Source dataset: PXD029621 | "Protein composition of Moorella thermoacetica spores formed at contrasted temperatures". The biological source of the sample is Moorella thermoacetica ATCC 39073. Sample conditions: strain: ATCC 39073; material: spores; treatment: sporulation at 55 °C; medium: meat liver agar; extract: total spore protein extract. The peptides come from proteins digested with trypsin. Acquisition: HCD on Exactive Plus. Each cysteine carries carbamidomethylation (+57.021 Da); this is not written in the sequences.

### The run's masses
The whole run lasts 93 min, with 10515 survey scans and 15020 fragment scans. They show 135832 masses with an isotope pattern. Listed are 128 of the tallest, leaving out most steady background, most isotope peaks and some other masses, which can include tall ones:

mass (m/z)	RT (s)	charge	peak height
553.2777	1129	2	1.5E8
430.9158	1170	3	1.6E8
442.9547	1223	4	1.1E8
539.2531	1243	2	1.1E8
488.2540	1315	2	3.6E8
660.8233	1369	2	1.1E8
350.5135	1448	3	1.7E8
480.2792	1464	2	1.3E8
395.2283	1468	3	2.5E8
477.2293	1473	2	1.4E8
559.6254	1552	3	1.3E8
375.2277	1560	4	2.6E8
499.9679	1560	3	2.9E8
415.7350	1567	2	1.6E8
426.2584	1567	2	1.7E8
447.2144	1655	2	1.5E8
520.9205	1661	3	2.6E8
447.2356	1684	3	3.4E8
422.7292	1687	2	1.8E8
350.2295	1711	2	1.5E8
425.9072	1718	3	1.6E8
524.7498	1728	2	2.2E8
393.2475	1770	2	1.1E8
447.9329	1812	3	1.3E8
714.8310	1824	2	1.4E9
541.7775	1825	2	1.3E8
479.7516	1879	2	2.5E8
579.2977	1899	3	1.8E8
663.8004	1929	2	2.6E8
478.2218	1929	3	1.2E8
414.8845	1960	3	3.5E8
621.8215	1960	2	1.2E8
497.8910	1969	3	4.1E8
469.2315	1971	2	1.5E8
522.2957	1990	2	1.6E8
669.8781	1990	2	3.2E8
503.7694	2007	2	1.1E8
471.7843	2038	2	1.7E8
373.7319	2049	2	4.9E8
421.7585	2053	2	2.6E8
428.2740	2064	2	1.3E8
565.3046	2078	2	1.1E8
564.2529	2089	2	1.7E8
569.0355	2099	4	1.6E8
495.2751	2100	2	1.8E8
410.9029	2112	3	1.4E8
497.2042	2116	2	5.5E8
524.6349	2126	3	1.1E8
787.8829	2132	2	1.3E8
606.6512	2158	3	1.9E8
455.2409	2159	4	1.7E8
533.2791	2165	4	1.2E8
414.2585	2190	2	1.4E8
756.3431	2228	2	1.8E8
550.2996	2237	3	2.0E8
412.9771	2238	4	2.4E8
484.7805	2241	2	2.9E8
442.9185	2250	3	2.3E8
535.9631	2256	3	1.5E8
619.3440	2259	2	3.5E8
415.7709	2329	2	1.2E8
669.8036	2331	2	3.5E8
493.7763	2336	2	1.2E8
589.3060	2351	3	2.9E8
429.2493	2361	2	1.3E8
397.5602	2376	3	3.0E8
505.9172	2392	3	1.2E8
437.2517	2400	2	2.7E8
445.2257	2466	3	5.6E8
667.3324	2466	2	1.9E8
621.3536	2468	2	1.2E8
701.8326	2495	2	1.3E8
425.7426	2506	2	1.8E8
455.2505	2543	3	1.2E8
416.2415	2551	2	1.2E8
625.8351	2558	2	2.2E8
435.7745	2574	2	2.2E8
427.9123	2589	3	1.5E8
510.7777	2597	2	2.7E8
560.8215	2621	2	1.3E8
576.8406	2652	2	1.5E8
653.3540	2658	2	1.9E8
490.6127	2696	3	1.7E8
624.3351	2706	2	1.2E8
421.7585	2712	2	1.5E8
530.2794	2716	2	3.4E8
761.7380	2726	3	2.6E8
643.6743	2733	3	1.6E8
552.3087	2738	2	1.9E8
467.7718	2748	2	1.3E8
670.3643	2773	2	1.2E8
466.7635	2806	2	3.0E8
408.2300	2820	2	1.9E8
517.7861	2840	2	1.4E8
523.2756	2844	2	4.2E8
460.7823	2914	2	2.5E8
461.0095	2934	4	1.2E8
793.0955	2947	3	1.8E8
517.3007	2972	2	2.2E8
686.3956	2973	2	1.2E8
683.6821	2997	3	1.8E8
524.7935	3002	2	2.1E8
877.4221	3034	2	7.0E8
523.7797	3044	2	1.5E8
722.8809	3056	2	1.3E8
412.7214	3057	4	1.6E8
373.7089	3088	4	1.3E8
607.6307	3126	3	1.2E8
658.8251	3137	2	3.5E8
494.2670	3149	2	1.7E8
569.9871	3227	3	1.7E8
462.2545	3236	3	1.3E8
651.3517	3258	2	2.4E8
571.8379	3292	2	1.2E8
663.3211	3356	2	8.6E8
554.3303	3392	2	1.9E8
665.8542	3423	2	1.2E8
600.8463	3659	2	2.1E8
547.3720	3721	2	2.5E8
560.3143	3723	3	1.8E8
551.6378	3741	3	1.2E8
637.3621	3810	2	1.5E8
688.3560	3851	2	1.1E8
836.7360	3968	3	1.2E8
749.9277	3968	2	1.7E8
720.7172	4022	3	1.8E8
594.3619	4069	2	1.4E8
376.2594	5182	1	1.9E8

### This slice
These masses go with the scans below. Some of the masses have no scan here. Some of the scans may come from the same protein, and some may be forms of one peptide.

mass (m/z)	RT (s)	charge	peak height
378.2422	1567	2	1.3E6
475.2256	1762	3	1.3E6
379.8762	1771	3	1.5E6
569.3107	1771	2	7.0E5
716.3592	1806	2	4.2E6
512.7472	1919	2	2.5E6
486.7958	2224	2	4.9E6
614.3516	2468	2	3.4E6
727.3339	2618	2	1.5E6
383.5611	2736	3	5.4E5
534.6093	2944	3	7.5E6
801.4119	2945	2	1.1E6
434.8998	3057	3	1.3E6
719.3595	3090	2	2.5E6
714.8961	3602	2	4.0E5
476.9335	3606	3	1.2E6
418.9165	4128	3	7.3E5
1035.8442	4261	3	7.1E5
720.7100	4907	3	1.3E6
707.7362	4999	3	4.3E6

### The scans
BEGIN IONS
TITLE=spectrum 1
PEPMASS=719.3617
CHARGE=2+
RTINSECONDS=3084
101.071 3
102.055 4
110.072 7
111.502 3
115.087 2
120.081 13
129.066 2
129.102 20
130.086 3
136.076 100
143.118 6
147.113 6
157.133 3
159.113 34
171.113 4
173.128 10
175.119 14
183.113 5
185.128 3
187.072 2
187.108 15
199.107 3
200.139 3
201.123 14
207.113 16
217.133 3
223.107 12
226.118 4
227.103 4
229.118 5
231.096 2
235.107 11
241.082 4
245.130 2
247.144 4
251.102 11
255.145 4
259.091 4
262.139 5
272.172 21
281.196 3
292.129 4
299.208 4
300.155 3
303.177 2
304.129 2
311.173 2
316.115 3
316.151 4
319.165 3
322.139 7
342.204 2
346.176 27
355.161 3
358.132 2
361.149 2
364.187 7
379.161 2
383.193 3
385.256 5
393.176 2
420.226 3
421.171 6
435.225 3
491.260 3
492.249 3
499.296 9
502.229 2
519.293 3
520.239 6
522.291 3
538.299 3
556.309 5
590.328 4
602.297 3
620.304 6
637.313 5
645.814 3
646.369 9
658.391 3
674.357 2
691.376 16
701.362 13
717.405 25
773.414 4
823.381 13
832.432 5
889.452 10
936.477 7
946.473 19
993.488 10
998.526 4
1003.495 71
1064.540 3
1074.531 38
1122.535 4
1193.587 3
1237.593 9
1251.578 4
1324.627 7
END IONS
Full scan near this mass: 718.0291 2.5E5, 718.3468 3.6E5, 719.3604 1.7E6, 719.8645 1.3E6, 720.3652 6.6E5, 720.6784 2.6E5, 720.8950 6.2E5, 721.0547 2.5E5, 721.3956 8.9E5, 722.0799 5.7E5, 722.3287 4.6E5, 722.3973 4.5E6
Identified fragments: int. AG-CO 101.071 | immonium F 120.081 | int. AG 129.066 | immonium Y 136.076 | a2 173.128 | y1 175.119 | b2-H2O 183.113 | int. DA 187.072 | b2 201.123 | int. YA-CO 207.113 | int. SY-CO 223.107 | int. YA 235.107 | int. SY 251.102 | y2-NH3 255.145 | y2 272.172 | int. YAG 292.129 | int. SYA-H2O 304.129 | int. SYA 322.139 | b3-H2O 346.176 | b3 364.187 | int. SYAG 379.161 | y3 385.256 | b4 435.225 | b5 492.249 | y4 499.296 | y5 646.369 | y6 717.405 | y7 832.432 | y8 889.452 | y9 946.473 | y10 1003.495 | y11 1074.531 | y12 1237.593 | y13 1324.627
Hits:
1. ISYAGGGDAFNLPR, near certain
Likely also present: SVEEGLGEDFIDK [z=2] - y1 147.113 | b2 187.108 | y2 262.139 | b3 316.151 | y4 522.291 | y7 823.381 | y9 993.488 | y10 1122.535 | y11 1251.578

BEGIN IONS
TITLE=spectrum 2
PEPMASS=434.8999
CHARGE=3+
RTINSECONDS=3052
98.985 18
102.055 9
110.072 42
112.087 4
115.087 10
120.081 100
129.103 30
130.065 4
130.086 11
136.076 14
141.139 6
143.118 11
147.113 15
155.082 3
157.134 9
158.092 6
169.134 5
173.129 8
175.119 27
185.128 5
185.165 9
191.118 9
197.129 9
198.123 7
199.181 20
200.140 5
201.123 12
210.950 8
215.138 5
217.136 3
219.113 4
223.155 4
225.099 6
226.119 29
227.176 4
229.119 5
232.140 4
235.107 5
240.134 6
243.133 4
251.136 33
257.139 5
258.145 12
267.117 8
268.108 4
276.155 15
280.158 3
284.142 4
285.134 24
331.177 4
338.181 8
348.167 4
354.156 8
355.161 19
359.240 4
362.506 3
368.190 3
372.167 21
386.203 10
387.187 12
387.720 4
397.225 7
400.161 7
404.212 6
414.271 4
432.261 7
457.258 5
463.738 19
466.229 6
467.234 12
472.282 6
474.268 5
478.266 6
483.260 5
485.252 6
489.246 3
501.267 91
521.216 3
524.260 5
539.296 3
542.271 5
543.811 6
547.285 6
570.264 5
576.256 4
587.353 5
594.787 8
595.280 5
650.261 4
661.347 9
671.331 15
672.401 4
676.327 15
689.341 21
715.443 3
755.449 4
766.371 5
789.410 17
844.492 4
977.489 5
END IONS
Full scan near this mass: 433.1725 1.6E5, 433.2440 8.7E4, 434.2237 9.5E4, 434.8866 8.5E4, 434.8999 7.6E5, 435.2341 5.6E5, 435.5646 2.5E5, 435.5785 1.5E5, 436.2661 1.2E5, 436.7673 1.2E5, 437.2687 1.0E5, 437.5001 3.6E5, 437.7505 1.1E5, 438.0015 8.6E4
Identified fragments: immonium E 102.055 | immonium H 110.072 | immonium F 120.081 | y1-H2O 129.103 | y1-NH3 130.086 | y1 147.113 | int. SI-CO 173.129 | int. PQ-CO 198.123 | int. SI 201.123 | int. HS 225.099 | int. PQ 226.119 | y4^2 251.136 | a2 257.139 | y2-H2O 258.145 | y2 276.155 | b2 285.134 | int. HSI 338.181 | b3-H2O 354.156 | int. PQE 355.161 | b3 372.167 | y3-H2O 386.203 | y3-NH3 387.187 | y3 404.212 | y8-H2O^2 457.258 | y4-H2O 483.260 | b4 485.252 | y4 501.267 | a6 661.347 | b6-H2O 671.331 | b6 689.341
Hits:
1. FHSIFGLPQEK, near certain

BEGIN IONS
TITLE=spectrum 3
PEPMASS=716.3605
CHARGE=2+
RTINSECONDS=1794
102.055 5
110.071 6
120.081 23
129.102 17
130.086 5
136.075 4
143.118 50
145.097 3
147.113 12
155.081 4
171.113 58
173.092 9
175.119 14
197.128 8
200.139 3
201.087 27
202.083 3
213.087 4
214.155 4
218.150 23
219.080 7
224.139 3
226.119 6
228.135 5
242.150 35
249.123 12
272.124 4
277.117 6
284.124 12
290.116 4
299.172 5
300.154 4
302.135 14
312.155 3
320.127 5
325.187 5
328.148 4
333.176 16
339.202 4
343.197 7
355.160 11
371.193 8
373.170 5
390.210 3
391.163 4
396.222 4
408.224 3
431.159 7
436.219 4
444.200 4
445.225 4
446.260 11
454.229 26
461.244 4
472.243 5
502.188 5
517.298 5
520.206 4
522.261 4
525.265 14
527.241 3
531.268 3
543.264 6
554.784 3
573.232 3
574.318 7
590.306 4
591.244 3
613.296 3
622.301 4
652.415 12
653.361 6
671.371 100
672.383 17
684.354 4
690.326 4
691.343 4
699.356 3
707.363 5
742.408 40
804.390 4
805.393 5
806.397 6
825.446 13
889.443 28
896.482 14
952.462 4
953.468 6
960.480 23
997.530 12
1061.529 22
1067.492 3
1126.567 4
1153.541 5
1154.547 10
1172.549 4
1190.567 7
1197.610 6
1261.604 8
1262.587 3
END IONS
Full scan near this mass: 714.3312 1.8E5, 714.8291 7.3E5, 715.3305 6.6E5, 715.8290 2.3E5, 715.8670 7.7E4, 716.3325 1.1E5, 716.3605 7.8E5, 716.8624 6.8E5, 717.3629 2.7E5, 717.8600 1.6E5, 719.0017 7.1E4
Identified fragments: immonium E 102.055 | y1-H2O 129.102 | y1-NH3 130.086 | a2 143.118 | int. TA-CO 145.097 | y1 147.113 | int. PG 155.081 | b2 171.113 | int. TA 173.092 | y2-H2O 200.139 | int. AE 201.087 | a3 214.155 | y2 218.150 | int. AM[+15.9949] 219.080 | b3-H2O 224.139 | int. APG 226.119 | b3 242.150 | int. AET-H2O 284.124 | int. AM[+15.9949]A 290.116 | int. VAE 300.154 | int. AET 302.135 | int. TAM[+15.9949] 320.127 | y3 333.176 | int. PGAL 339.202 | a4 343.197 | b4 371.193 | int. AETA 373.170 | int. TAM[+15.9949]A 391.163 | y9-H2O^2 436.219 | y9^2 445.225 | y4 446.260 | b5-H2O 454.229 | b5 472.243 | y5 517.298 | y11-H2O^2 522.261 | b6-H2O 525.265 | y11^2 531.268 | y6 574.318 | y13-H2O^2 622.301 | y7-H2O 653.361 | y7 671.371 | y8 742.408 | y9-CH4SO 825.446 | y9 889.443 | y10-CH4SO 896.482 | y10 960.480 | y11-CH4SO 997.530 | y11 1061.529 | y12-CH4SO 1126.567 | y12 1190.567 | y13-CH4SO 1197.610 | y13 1261.604
Hits:
1. AVAETAM[+15.9949]APGALDAK, near certain

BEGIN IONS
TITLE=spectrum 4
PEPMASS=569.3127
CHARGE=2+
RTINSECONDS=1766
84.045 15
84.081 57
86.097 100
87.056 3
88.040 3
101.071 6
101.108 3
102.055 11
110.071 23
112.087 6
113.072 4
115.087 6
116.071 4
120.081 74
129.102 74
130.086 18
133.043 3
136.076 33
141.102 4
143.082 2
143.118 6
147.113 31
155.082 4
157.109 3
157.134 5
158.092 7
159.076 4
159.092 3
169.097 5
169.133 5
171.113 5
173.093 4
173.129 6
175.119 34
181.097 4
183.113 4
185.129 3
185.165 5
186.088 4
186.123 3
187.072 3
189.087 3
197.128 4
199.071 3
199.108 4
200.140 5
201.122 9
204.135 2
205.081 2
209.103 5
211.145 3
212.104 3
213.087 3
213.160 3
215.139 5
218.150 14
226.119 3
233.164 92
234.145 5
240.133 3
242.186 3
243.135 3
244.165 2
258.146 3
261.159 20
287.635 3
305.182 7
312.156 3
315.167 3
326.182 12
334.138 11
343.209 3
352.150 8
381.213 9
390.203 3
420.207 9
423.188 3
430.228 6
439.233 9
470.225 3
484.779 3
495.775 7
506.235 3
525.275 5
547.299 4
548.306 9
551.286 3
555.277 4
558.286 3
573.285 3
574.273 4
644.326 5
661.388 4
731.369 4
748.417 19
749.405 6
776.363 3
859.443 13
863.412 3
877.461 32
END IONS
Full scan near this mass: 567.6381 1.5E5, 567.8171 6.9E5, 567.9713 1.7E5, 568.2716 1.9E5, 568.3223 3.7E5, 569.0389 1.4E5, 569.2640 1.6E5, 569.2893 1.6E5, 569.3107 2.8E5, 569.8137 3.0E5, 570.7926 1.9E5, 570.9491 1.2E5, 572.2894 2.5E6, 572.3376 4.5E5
Identified fragments: immonium E-H2O 84.045 | immonium K-NH3 84.081 | immonium L/I 86.097 | immonium D 88.040 | immonium K 101.108 | immonium E 102.055 | immonium F 120.081 | y1-H2O 129.102 | y1-NH3 130.086 | y1 147.113 | int. AS 159.076 | int. SL-CO 173.129 | int. SL-H2O 183.113 | int. DA 187.072 | int. SL 201.122 | int. IE-CO 215.139 | a2 233.164 | y2 234.145 | int. LK 242.186 | int. IE 243.135 | b2 261.159 | y3 305.182 | int. KDA 315.167 | b3 390.203 | y4 420.207 | y8-H2O^2 430.228 | y8^2 439.233 | y9^2 495.775 | y5 548.306 | y6 661.388 | y7 748.417 | y8-H2O 859.443 | y8 877.461
Hits:
1. FIESLKDASK, near certain

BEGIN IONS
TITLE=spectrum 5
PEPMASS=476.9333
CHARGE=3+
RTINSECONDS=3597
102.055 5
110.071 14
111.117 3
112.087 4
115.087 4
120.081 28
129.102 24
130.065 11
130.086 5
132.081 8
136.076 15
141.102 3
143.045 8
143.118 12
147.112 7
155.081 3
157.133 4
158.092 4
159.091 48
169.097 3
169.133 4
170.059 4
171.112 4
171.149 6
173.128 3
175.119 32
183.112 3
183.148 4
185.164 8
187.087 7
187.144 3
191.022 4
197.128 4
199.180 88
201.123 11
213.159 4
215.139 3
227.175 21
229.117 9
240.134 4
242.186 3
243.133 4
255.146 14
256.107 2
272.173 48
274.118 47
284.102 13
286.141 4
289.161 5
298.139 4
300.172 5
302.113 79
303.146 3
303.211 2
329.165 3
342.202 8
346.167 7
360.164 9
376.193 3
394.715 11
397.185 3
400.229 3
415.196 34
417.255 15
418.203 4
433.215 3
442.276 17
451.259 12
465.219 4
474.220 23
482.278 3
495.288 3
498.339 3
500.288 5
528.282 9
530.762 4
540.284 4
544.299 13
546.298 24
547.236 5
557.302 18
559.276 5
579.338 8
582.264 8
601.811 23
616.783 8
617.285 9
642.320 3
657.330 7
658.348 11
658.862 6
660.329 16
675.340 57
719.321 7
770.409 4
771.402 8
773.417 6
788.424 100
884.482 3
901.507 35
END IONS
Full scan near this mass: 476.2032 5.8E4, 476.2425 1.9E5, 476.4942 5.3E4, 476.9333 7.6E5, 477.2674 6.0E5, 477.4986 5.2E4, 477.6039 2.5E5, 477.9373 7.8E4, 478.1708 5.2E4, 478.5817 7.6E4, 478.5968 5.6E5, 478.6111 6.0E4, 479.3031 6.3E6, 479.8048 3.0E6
Identified fragments: immonium E 102.055 | immonium R-NH3 112.087 | y1-H2O 129.102 | y1-NH3 130.086 | y1 147.112 | immonium W 159.091 | a2 199.180 | int. LD-CO 201.123 | int. LE-CO 215.139 | b2 227.175 | int. LD 229.117 | int. LE 243.133 | int. WI-CO 272.173 | int. DW-CO 274.118 | int. WI 300.172 | int. DW 302.113 | y2 303.211 | y5-H2O^2 329.165 | b3 342.202 | y6^2 394.715 | y3-NH3 400.229 | int. LDW 415.196 | y3 417.255 | y7^2 451.259 | a4 500.288 | b4 528.282 | y8^2 544.299 | y4 546.298 | y9^2 601.811 | y5-H2O 657.330 | y10^2 658.348 | y5 675.340 | y6-H2O 770.409 | y6-NH3 771.402 | y6 788.424 | y7-NH3 884.482 | y7 901.507
Hits:
1. LLDWILEENRK, near certain

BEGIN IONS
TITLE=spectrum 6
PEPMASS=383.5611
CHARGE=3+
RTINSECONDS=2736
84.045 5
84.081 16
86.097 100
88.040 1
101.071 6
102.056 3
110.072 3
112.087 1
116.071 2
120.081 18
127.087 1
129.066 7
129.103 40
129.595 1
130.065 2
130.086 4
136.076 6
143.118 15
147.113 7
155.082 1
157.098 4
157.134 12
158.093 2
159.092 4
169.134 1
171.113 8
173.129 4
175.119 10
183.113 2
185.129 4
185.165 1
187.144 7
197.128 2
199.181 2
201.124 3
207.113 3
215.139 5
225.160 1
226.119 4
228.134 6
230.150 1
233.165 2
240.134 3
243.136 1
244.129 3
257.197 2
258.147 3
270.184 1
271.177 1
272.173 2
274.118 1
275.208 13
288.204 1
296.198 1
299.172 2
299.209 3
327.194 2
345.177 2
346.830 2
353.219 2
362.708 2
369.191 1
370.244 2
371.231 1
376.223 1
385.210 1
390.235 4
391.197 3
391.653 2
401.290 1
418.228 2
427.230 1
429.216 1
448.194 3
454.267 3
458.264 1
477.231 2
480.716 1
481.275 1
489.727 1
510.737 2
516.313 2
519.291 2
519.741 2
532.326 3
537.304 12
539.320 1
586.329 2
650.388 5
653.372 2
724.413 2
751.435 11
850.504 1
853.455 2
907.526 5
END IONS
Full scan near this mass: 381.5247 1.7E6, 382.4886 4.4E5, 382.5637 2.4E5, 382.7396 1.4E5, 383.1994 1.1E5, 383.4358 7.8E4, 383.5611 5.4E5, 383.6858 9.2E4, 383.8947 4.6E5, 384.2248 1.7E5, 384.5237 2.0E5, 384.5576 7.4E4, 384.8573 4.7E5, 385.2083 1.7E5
Identified fragments: immonium K-NH3 84.081 | immonium L/I 86.097 | immonium D 88.040 | a2 101.071 | immonium F 120.081 | b2 129.066 | y1-H2O 129.103 | y2-NH3^2 129.595 | y1-NH3 130.086 | int. GL-CO 143.118 | y1 147.113 | int. GV 157.098 | int. GL 171.113 | int. VT-CO 173.129 | int. VT-H2O 183.113 | int. TI-CO 187.144 | int. TI-H2O 197.128 | int. VT 201.124 | int. TI 215.139 | int. GLG 228.134 | int. GVT-H2O 240.134 | int. DK 244.129 | y2-H2O 257.197 | int. GVT 258.147 | int. LGV 270.184 | a4 271.177 | y2 275.208 | b4 299.172 | int. LGVT 371.231 | y6^2 376.223 | y3 390.235 | int. FDK 391.197 | y8^2 454.267 | b6-H2O 481.275 | y4-H2O 519.291 | y4 537.304 | y10^2 539.320 | y5 650.388 | y6 751.435 | y7 850.504 | y8 907.526
Hits:
1. AGLGVTIFDKK, near certain

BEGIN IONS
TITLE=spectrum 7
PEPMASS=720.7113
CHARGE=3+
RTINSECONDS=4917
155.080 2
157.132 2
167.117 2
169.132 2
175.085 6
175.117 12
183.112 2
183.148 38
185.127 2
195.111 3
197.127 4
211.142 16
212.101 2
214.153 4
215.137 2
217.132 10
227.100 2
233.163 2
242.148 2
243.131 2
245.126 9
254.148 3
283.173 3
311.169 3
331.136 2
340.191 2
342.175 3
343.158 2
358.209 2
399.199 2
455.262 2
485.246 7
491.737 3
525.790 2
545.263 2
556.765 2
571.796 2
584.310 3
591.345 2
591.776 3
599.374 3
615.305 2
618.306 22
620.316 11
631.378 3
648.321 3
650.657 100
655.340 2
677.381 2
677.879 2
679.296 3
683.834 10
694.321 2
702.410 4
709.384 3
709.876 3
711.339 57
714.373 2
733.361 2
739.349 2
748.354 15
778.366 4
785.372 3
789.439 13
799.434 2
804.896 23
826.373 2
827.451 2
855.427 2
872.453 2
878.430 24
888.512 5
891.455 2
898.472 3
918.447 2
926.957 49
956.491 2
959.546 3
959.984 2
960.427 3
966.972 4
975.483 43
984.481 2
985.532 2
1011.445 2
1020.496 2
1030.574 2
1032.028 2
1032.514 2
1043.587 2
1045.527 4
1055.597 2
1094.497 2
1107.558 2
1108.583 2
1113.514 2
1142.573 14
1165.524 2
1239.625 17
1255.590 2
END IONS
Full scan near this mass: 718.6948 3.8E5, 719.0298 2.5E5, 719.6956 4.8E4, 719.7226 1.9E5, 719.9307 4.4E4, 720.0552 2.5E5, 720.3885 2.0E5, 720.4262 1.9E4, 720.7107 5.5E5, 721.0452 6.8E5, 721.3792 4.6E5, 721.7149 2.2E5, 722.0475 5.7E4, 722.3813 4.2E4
Identified fragments: int. AL-CO 157.132 | int. PP-CO 167.117 | y1 175.117 | a2 183.148 | int. AL 185.127 | int. PP 195.111 | b2 211.142 | int. IE-CO 215.137 | int. PF-CO 217.132 | int. PE 227.100 | int. IE 243.131 | int. PF 245.126 | int. PFI 358.209 | int. LPPF 455.262 | y3 485.246 | y7^2 491.737 | y9^2 591.776 | y15^3 618.306 | y10^2 648.321 | y16^3 650.657 | int. PPFIEA 655.340 | y11^2 683.834 | y5 711.339 | y12-H2O^2 739.349 | y12^2 748.354 | y13^2 804.896 | y6 826.373 | y14^2 878.430 | y15-NH3^2 918.447 | y15^2 926.957 | y16-NH3^2 966.972 | y16^2 975.483 | b17-H2O^2 984.481 | y17^2 1032.028 | y9-NH3 1165.524
Hits:
1. PLPPFIEALAERDPEFYR, near certain

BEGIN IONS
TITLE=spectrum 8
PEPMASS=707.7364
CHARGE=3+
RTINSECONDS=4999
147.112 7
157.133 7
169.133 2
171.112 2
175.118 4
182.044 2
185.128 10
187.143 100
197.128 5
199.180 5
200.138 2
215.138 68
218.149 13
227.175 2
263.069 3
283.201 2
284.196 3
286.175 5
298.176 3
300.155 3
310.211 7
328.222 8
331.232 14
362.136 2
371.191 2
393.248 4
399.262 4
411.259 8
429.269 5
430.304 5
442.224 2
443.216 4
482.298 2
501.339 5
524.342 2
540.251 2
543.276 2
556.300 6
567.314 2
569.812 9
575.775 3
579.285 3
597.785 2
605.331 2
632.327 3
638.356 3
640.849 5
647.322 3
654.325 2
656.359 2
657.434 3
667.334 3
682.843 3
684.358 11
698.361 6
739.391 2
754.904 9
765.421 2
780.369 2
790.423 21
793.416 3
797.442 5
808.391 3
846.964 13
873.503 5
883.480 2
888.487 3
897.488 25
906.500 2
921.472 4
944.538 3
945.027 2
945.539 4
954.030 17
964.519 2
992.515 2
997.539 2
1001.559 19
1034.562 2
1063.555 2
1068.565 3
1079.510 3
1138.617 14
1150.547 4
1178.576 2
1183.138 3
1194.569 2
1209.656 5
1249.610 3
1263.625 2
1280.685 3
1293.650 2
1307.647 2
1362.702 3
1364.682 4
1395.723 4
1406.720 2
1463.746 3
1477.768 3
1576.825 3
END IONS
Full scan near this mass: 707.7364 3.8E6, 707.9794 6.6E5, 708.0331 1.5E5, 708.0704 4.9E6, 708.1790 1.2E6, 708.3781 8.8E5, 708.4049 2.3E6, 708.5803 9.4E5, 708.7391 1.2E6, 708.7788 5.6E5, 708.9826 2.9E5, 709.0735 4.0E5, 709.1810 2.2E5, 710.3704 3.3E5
Identified fragments: y1 147.112 | int. LA-CO 157.133 | int. VA 171.112 | int. LA 185.128 | a2 187.143 | b2-H2O 197.128 | int. LI-CO 199.180 | y2-H2O 200.138 | b2 215.138 | y2 218.149 | int. LI 227.175 | int. AVL 284.196 | int. TLA 286.175 | int. ALD 300.155 | b3-H2O 310.211 | b3 328.222 | y3 331.232 | int. ALDA 371.191 | b4-H2O 411.259 | b4 429.269 | y4 430.304 | y5 501.339 | b5-H2O 524.342 | y12^2 569.812 | y13^2 605.331 | y14^2 640.849 | y7 657.434 | y15^2 698.361 | y16^2 754.904 | y17^2 790.423 | y18^2 846.964 | y9 873.503 | y19-H2O^2 888.487 | y19^2 897.488 | y10 944.538 | y20-H2O^2 945.027 | y10 M+1 945.539 | y20^2 954.030 | y11 1001.559 | y12 1138.617 | y13 1209.656 | y14 1280.685 | y15 1395.723
Hits:
1. TLITLALDAAHGASEGVAVLAK, near certain

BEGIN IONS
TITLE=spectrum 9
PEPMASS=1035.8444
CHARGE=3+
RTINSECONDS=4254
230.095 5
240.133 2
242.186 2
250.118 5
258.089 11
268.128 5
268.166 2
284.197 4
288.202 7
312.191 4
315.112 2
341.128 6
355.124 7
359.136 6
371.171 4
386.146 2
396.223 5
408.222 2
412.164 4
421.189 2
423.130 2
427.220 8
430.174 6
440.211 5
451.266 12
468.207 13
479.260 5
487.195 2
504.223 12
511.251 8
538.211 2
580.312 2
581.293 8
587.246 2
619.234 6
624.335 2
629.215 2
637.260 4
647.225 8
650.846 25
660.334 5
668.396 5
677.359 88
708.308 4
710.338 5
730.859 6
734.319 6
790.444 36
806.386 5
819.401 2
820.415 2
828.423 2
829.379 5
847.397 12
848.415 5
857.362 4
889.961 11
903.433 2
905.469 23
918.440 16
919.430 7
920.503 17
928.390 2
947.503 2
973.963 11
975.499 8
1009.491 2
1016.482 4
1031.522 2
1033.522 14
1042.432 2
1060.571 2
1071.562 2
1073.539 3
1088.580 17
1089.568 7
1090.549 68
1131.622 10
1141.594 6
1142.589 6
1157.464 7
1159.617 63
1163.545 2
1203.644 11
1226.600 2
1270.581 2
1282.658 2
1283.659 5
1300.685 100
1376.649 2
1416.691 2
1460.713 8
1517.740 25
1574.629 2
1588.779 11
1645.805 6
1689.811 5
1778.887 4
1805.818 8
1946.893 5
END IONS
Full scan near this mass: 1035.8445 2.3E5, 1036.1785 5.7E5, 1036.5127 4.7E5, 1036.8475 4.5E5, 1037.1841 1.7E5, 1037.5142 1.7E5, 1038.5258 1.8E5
Identified fragments: int. PC-CO 230.095 | b2 242.186 | int. PC 258.089 | int. PIG 268.166 | y2 288.202 | int. PLT 312.191 | int. GCP 315.112 | int. PCT-H2O 341.128 | int. PCT 359.136 | int. CPI 371.171 | int. AGCP 386.146 | int. PIGQ 396.223 | int. CFL 421.189 | int. DCF 423.130 | int. PLTD 427.220 | int. APCT 430.174 | y3 451.266 | int. PCTAG 487.195 | int. PIGQD 511.251 | y4 580.312 | int. PLTDC 587.246 | int. PIGQDI 624.335 | int. PCTAGC 647.225 | y11^2 650.846 | y5-NH3 660.334 | b6 668.396 | y5 677.359 | y12^2 730.859 | int. PLTDCF 734.319 | y6 790.444 | b7 828.423 | b16^2 903.433 | y7 905.469 | a8 947.503 | y17^2 973.963 | b8 975.499 | y8 1033.522 | b9-NH3 1071.562 | y9-NH3 1073.539 | b9 1088.580 | y9 1090.549 | a10 1131.622 | b10-H2O 1141.594 | b10-NH3 1142.589 | b10 1159.617 | y10 1203.644 | y11-H2O 1282.658 | y11-NH3 1283.659 | y11 1300.685 | b12 1416.691 | y12 1460.713 | b13 1517.740 | b14 1588.779 | b15 1645.805 | y15 1689.811 | b16 1805.818 | y17 1946.893
Hits:
1. KLPLTDCFLAPCTAGCPIGQDIPEYIR, near certain

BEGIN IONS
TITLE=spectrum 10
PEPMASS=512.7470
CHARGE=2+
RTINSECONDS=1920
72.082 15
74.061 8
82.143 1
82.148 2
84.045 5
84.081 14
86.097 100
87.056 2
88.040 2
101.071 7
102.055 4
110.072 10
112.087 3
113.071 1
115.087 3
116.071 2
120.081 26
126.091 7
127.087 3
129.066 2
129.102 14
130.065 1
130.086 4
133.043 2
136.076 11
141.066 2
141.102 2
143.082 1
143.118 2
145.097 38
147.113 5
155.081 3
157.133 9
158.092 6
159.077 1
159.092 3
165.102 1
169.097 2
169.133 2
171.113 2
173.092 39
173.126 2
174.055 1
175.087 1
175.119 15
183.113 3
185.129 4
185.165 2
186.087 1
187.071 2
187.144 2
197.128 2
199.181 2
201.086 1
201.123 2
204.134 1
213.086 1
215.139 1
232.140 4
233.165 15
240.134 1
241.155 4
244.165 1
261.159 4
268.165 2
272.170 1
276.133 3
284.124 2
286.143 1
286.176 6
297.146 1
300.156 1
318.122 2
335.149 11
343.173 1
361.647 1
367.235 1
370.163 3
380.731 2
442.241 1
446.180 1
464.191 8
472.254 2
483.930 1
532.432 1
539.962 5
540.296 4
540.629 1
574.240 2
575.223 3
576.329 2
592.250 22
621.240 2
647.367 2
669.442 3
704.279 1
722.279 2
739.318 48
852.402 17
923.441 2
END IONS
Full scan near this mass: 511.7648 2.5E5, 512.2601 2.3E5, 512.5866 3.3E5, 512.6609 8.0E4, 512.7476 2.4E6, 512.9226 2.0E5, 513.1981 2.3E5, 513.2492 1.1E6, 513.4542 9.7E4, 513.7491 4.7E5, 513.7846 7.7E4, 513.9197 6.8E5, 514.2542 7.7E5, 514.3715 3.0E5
Identified fragments: a1 74.061 | immonium E-H2O 84.045 | immonium L/I 86.097 | immonium Q 101.071 | immonium E 102.055 | immonium R-NH3 112.087 | immonium F 120.081 | immonium C(cam) 133.043 | a2 145.097 | b2-H2O 155.081 | int. AI-CO 157.133 | y1-NH3 158.092 | b2 173.092 | y1 175.119 | int. AI 185.129 | int. IF-CO 233.165 | int. IF 261.159 | b3-H2O 268.165 | int. FQ 276.133 | b3 286.176 | y2-NH3 318.122 | y2 335.149 | y5-NH3^2 361.647 | y5^2 370.163 | y3-H2O 446.180 | y3 464.191 | y4-H2O 574.240 | y4-NH3 575.223 | y4 592.250 | y5 739.318 | y6 852.402 | y7 923.441
Hits:
1. TAIFQECR, near certain

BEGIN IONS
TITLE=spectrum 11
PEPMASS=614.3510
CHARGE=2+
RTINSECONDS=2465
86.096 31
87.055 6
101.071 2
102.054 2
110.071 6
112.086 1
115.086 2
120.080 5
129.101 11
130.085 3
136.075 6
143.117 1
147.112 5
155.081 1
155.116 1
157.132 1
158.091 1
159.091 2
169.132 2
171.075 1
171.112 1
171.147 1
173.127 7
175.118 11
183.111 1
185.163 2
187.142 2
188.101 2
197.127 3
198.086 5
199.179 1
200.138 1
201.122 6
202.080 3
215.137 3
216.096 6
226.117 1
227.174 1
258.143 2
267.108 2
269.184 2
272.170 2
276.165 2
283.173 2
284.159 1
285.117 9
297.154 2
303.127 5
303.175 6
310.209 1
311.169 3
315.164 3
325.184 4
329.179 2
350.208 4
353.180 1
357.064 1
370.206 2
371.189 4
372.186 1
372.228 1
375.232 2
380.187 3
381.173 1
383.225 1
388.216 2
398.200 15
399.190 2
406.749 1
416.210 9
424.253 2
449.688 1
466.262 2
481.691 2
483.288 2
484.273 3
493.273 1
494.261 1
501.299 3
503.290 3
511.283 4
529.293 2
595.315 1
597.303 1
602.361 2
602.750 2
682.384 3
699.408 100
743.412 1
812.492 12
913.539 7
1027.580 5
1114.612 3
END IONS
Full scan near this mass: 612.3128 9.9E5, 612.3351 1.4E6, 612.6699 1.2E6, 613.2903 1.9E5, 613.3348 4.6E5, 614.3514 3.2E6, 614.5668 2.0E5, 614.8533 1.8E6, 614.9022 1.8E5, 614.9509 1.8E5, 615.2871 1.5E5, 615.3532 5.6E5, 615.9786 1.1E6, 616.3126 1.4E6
Identified fragments: immonium L/I 86.096 | immonium N 87.055 | immonium Q 101.071 | immonium R-NH3 112.086 | y1-NH3 158.091 | int. PV-CO 169.132 | a2 173.127 | y1 175.118 | b2-H2O 183.111 | int. TL-CO 187.142 | int. NT-CO 188.101 | int. PV 197.127 | int. NT-H2O 198.086 | b2 201.122 | int. SN 202.080 | int. TL 215.137 | int. NT 216.096 | y2 276.165 | int. SNT-H2O 285.117 | b3-H2O 297.154 | int. SNT 303.127 | int. LPV 310.209 | int. NTL-H2O 311.169 | b3 315.164 | int. PVQ 325.184 | int. NTL 329.179 | y6^2 350.208 | y3 375.232 | a4 388.216 | b4-H2O 398.200 | y7^2 406.749 | b4 416.210 | int. PVQV 424.253 | a5 501.299 | y4 503.290 | b5-H2O 511.283 | b5 529.293 | y5 602.361 | y6-NH3 682.384 | y6 699.408 | y7 812.492 | y8 913.539 | y9 1027.580 | y10 1114.612
Hits:
1. LSNTLPVQVTR, very likely

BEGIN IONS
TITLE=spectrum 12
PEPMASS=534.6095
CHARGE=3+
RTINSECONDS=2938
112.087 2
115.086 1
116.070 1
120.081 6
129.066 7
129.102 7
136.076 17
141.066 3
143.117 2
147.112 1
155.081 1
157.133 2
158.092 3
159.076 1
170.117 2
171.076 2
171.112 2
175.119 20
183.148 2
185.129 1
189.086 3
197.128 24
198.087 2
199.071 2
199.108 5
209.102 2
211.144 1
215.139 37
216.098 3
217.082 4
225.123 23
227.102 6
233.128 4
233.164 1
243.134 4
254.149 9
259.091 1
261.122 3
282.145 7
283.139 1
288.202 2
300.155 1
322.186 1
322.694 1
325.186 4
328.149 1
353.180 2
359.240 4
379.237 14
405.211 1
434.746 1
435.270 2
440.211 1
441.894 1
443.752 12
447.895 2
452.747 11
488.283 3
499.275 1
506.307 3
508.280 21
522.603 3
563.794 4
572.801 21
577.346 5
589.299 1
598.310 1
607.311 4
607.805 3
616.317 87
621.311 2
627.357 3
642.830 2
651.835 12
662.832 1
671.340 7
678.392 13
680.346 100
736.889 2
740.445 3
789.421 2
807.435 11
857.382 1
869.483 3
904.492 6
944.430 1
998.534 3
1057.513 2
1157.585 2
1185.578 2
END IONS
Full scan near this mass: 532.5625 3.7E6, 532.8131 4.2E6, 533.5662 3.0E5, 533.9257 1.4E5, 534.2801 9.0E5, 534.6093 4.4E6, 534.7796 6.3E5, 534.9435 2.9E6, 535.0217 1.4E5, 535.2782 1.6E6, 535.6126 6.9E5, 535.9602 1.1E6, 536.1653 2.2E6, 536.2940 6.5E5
Identified fragments: immonium R-NH3 112.087 | int. GA 129.066 | int. AS-H2O 141.066 | int. LG-CO 143.117 | int. AL-CO 157.133 | y1-NH3 158.092 | int. AS 159.076 | int. LG 171.112 | y1 175.119 | int. AL 185.129 | int. SE-CO 189.086 | int. GAS-H2O 198.087 | int. SE-H2O 199.071 | a2 215.139 | int. GAS 216.098 | int. SE 217.082 | b2-H2O 225.123 | b2 243.134 | int. EE 259.091 | b3-H2O 282.145 | y2 288.202 | b3 300.155 | y5^2 322.694 | b4-H2O 353.180 | y3 359.240 | y6^2 379.237 | b5-H2O 440.211 | y4 488.283 | y8-H2O^2 499.275 | y8^2 508.280 | y9-H2O^2 563.794 | y9^2 572.801 | y10-H2O^2 607.311 | y10-NH3^2 607.805 | y10^2 616.317 | y5-NH3 627.357 | y11-H2O^2 642.830 | y11^2 651.835 | y12-H2O^2 671.340 | y12^2 680.346 | y13^2 736.889 | y6-NH3 740.445 | y7-NH3 869.483 | y8-NH3 998.534
Hits:
1. ELGASEEEIREALR, near certain

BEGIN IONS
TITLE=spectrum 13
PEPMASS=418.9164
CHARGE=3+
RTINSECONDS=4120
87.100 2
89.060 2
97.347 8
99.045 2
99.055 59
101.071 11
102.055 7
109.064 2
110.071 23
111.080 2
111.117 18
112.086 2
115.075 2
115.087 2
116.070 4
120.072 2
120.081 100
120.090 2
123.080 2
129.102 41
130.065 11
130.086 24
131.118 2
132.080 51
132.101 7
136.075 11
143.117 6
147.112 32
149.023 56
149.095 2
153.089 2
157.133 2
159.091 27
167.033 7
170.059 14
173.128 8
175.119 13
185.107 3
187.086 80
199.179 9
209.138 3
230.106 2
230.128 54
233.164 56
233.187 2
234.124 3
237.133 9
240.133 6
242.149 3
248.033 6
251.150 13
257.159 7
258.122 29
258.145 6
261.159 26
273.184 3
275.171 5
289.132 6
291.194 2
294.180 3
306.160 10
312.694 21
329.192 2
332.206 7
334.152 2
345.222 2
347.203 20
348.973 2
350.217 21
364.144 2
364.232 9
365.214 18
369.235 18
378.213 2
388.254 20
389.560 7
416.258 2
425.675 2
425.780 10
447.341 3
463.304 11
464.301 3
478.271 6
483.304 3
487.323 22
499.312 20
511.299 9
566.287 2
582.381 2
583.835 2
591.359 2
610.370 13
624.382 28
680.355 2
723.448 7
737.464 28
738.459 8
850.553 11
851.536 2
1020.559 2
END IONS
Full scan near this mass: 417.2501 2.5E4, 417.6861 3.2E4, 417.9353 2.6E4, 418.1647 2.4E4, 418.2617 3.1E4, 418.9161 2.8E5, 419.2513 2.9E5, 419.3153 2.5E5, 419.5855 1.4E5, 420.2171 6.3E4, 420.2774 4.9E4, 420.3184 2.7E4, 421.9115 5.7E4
Identified fragments: immonium Q 101.071 | immonium H 110.071 | immonium F 120.081 | y1-H2O 129.102 | y1-NH3 130.086 | y1 147.112 | immonium W 159.091 | a2 230.128 | y2-H2O 257.159 | b2 258.122 | y2-NH3 258.145 | y2 275.171 | y5^2 312.694 | int. LHV 350.217 | int. LLH 364.232 | y6^2 369.235 | y3 388.254 | y7^2 425.780 | int. LLHV 463.304 | y4 487.323 | y8^2 499.312 | int. FLLH 511.299 | y9-NH3^2 583.835 | y5 624.382 | y6 737.464 | y7 850.553
Hits:
1. AWFLLHVLQK, near certain

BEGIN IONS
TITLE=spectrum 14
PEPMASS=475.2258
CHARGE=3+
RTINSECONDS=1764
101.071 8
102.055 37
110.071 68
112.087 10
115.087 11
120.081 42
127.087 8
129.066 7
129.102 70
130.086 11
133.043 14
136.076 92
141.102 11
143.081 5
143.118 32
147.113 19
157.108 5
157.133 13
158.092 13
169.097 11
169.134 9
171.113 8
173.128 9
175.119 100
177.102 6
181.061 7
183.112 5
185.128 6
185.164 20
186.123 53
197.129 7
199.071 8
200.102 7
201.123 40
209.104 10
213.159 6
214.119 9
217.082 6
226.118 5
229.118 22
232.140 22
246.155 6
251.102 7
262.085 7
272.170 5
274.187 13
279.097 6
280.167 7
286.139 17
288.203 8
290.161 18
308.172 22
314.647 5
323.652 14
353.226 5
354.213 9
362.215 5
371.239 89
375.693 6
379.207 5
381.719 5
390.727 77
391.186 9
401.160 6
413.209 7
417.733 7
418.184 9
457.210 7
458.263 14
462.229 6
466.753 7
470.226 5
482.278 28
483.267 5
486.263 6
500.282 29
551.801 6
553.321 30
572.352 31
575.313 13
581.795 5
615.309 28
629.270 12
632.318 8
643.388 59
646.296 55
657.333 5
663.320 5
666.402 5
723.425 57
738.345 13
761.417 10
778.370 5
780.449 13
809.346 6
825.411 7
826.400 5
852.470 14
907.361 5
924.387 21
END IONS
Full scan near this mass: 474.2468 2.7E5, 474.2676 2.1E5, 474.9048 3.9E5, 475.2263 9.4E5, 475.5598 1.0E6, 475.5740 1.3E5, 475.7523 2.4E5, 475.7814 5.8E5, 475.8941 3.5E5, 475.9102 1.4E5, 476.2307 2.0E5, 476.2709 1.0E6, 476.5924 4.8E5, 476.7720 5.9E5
Identified fragments: immonium E 102.055 | immonium R-NH3 112.087 | a1 133.043 | immonium Y 136.076 | y1-H2O 157.108 | y1-NH3 158.092 | y1 175.119 | y3^2 186.123 | b2 262.085 | y2 274.187 | b5-H2O^2 314.647 | b5^2 323.652 | y3-H2O 353.226 | y3-NH3 354.213 | y3 371.239 | b3-NH3 401.160 | b3 418.184 | int. TRLD 486.263 | y4 500.282 | y9^2 581.795 | y5 615.309 | b5-NH3 629.270 | y10^2 632.318 | b5 646.296 | y6 778.370 | b7-NH3 907.361 | b7 924.387
Hits:
1. CTRLDYDEPVR, near certain

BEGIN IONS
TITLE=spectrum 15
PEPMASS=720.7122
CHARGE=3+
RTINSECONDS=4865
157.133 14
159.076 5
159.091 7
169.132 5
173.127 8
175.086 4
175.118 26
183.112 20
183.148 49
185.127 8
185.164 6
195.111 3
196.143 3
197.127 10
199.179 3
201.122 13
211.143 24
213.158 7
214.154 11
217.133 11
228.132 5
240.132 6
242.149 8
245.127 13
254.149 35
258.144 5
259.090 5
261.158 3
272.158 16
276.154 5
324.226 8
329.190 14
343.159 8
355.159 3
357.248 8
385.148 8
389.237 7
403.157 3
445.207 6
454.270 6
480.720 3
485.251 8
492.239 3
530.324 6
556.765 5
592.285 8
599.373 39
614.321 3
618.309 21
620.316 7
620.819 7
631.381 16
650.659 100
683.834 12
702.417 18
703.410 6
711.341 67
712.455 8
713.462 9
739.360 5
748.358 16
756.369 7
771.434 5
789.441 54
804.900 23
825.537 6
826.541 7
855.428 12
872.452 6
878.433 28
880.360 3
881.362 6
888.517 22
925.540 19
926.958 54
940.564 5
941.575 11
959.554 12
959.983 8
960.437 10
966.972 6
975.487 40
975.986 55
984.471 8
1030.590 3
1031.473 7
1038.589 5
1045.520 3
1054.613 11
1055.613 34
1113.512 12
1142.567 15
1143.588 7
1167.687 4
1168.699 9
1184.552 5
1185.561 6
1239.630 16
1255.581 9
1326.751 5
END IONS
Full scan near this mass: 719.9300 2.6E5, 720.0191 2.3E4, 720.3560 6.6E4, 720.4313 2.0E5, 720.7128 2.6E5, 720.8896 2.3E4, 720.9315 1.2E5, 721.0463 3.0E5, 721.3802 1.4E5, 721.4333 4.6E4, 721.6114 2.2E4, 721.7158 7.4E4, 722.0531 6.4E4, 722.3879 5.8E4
The same precursor as scan 7. Recurring here: that scan's y11^2, y12^2, y13^2, y14^2, y15^2, y15^3, y16^2 and y16^3.
Identified fragments: y1 175.118 | a2 183.148 | b2 211.143 | y3 485.251 | y15^3 618.309 | y16^3 650.659 | y11^2 683.834 | y5 711.341 | y12-H2O^2 739.360 | y12^2 748.358 | y13^2 804.900 | y14^2 878.433 | y15^2 926.958 | y16-NH3^2 966.972 | y16^2 975.487 | y16^2 M+1 975.986
Hits:
1. PLPPFIEALAERDPEFYR, near certain

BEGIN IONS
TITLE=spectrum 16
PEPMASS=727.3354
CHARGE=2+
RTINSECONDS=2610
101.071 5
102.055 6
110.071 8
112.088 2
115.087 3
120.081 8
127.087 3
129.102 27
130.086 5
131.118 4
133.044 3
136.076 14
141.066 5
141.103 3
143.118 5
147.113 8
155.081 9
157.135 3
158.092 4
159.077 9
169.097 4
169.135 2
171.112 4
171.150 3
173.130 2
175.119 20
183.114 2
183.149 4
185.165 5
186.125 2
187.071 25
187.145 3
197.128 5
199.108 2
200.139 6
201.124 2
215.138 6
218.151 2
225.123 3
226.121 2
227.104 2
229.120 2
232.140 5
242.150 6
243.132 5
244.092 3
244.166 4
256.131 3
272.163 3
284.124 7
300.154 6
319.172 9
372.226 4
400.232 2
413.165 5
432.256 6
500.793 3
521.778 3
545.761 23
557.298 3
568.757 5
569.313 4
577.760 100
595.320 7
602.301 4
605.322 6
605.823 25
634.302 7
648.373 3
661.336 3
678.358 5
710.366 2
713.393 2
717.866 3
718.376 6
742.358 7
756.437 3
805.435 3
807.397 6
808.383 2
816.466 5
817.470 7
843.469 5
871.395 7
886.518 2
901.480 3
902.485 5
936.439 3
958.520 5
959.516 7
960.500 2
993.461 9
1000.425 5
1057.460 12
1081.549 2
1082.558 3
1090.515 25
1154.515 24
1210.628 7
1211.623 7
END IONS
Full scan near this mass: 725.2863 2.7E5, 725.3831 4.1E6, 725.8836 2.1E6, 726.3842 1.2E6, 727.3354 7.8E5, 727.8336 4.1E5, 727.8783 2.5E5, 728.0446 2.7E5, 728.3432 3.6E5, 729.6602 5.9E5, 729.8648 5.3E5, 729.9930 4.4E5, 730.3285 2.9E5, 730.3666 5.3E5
Identified fragments: immonium E 102.055 | immonium R-NH3 112.088 | immonium Y 136.076 | y1-NH3 158.092 | a2 159.077 | y1 175.119 | b2 187.071 | y2 232.140 | a3 272.163 | int. PGE 284.124 | b3 300.154 | y3 319.172 | int. PGEE 413.165 | y4 432.256 | y10-CH4SO^2 545.761 | y10-H2O^2 568.757 | y10^2 577.760 | y5 595.320 | y11-CH4SO^2 602.301 | y11^2 634.302 | y6-CH4SO 678.358 | y6 742.358 | y7-CH4SO 807.397 | y7 871.395 | y8-CH4SO 936.439 | y9-CH4SO 993.461 | y9 1057.460 | y10-CH4SO 1090.515 | y10 1154.515
Hits:
1. GELPGEEM[+15.9949]YLSGR, near certain

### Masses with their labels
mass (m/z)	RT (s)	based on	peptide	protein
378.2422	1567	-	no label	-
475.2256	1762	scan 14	CTRLDYDEPVR	FAD dependent oxidoreductase (Q2RH42)
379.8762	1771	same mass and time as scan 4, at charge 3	FIESLKDASK	FAD dependent oxidoreductase (Q2RH42)
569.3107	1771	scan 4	FIESLKDASK	FAD dependent oxidoreductase (Q2RH42)
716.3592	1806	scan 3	AVAETAM[+15.9949]APGALDAK	Alkylhydroperoxidase AhpD core (Q2RH94)
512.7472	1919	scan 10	TAIFQECR	FAD dependent oxidoreductase (Q2RH42)
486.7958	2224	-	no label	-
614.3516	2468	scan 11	LSNTLPVQVTR	FAD dependent oxidoreductase (Q2RH42)
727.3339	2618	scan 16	GELPGEEM[+15.9949]YLSGR	FAD dependent oxidoreductase (Q2RH42)
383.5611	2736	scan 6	AGLGVTIFDKK	FAD dependent oxidoreductase (Q2RH42)
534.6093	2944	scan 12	ELGASEEEIREALR	Alkylhydroperoxidase AhpD core (Q2RH94)
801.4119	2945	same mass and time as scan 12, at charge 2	ELGASEEEIREALR	Alkylhydroperoxidase AhpD core (Q2RH94)
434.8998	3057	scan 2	FHSIFGLPQEK	FAD dependent oxidoreductase (Q2RH42)
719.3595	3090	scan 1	ISYAGGGDAFNLPR	FAD dependent oxidoreductase (Q2RH42)
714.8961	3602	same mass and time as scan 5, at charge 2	LLDWILEENRK	FAD dependent oxidoreductase (Q2RH42)
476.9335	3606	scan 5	LLDWILEENRK	FAD dependent oxidoreductase (Q2RH42)
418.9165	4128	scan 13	AWFLLHVLQK	FAD dependent oxidoreductase (Q2RH42)
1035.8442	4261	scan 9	KLPLTDCFLAPCTAGCPIGQDIPEYIR	FAD dependent oxidoreductase (Q2RH42)
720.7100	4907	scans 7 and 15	PLPPFIEALAERDPEFYR	Alkylhydroperoxidase AhpD core (Q2RH94)
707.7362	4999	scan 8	TLITLALDAAHGASEGVAVLAK	Alkylhydroperoxidase AhpD core (Q2RH94)

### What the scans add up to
- Scans 1, 2, 4, 5, 6, 9, 10, 11, 13, 14 and 16: 11 peptides of FAD dependent oxidoreductase (Moth_1949, Q2RH42). These scans cover residues 13-34, 125-134, 165-182, 303-326, 349-362, 438-464, 500-510 and 560-570 of its 1016 residues.
- Scans 3, 7, 8, 12 and 15: 4 peptides of Alkylhydroperoxidase AhpD core (Moth_1895, Q2RH94). These scans cover residues 2-19, 23-37, 40-61 and 65-78 of its 97 residues.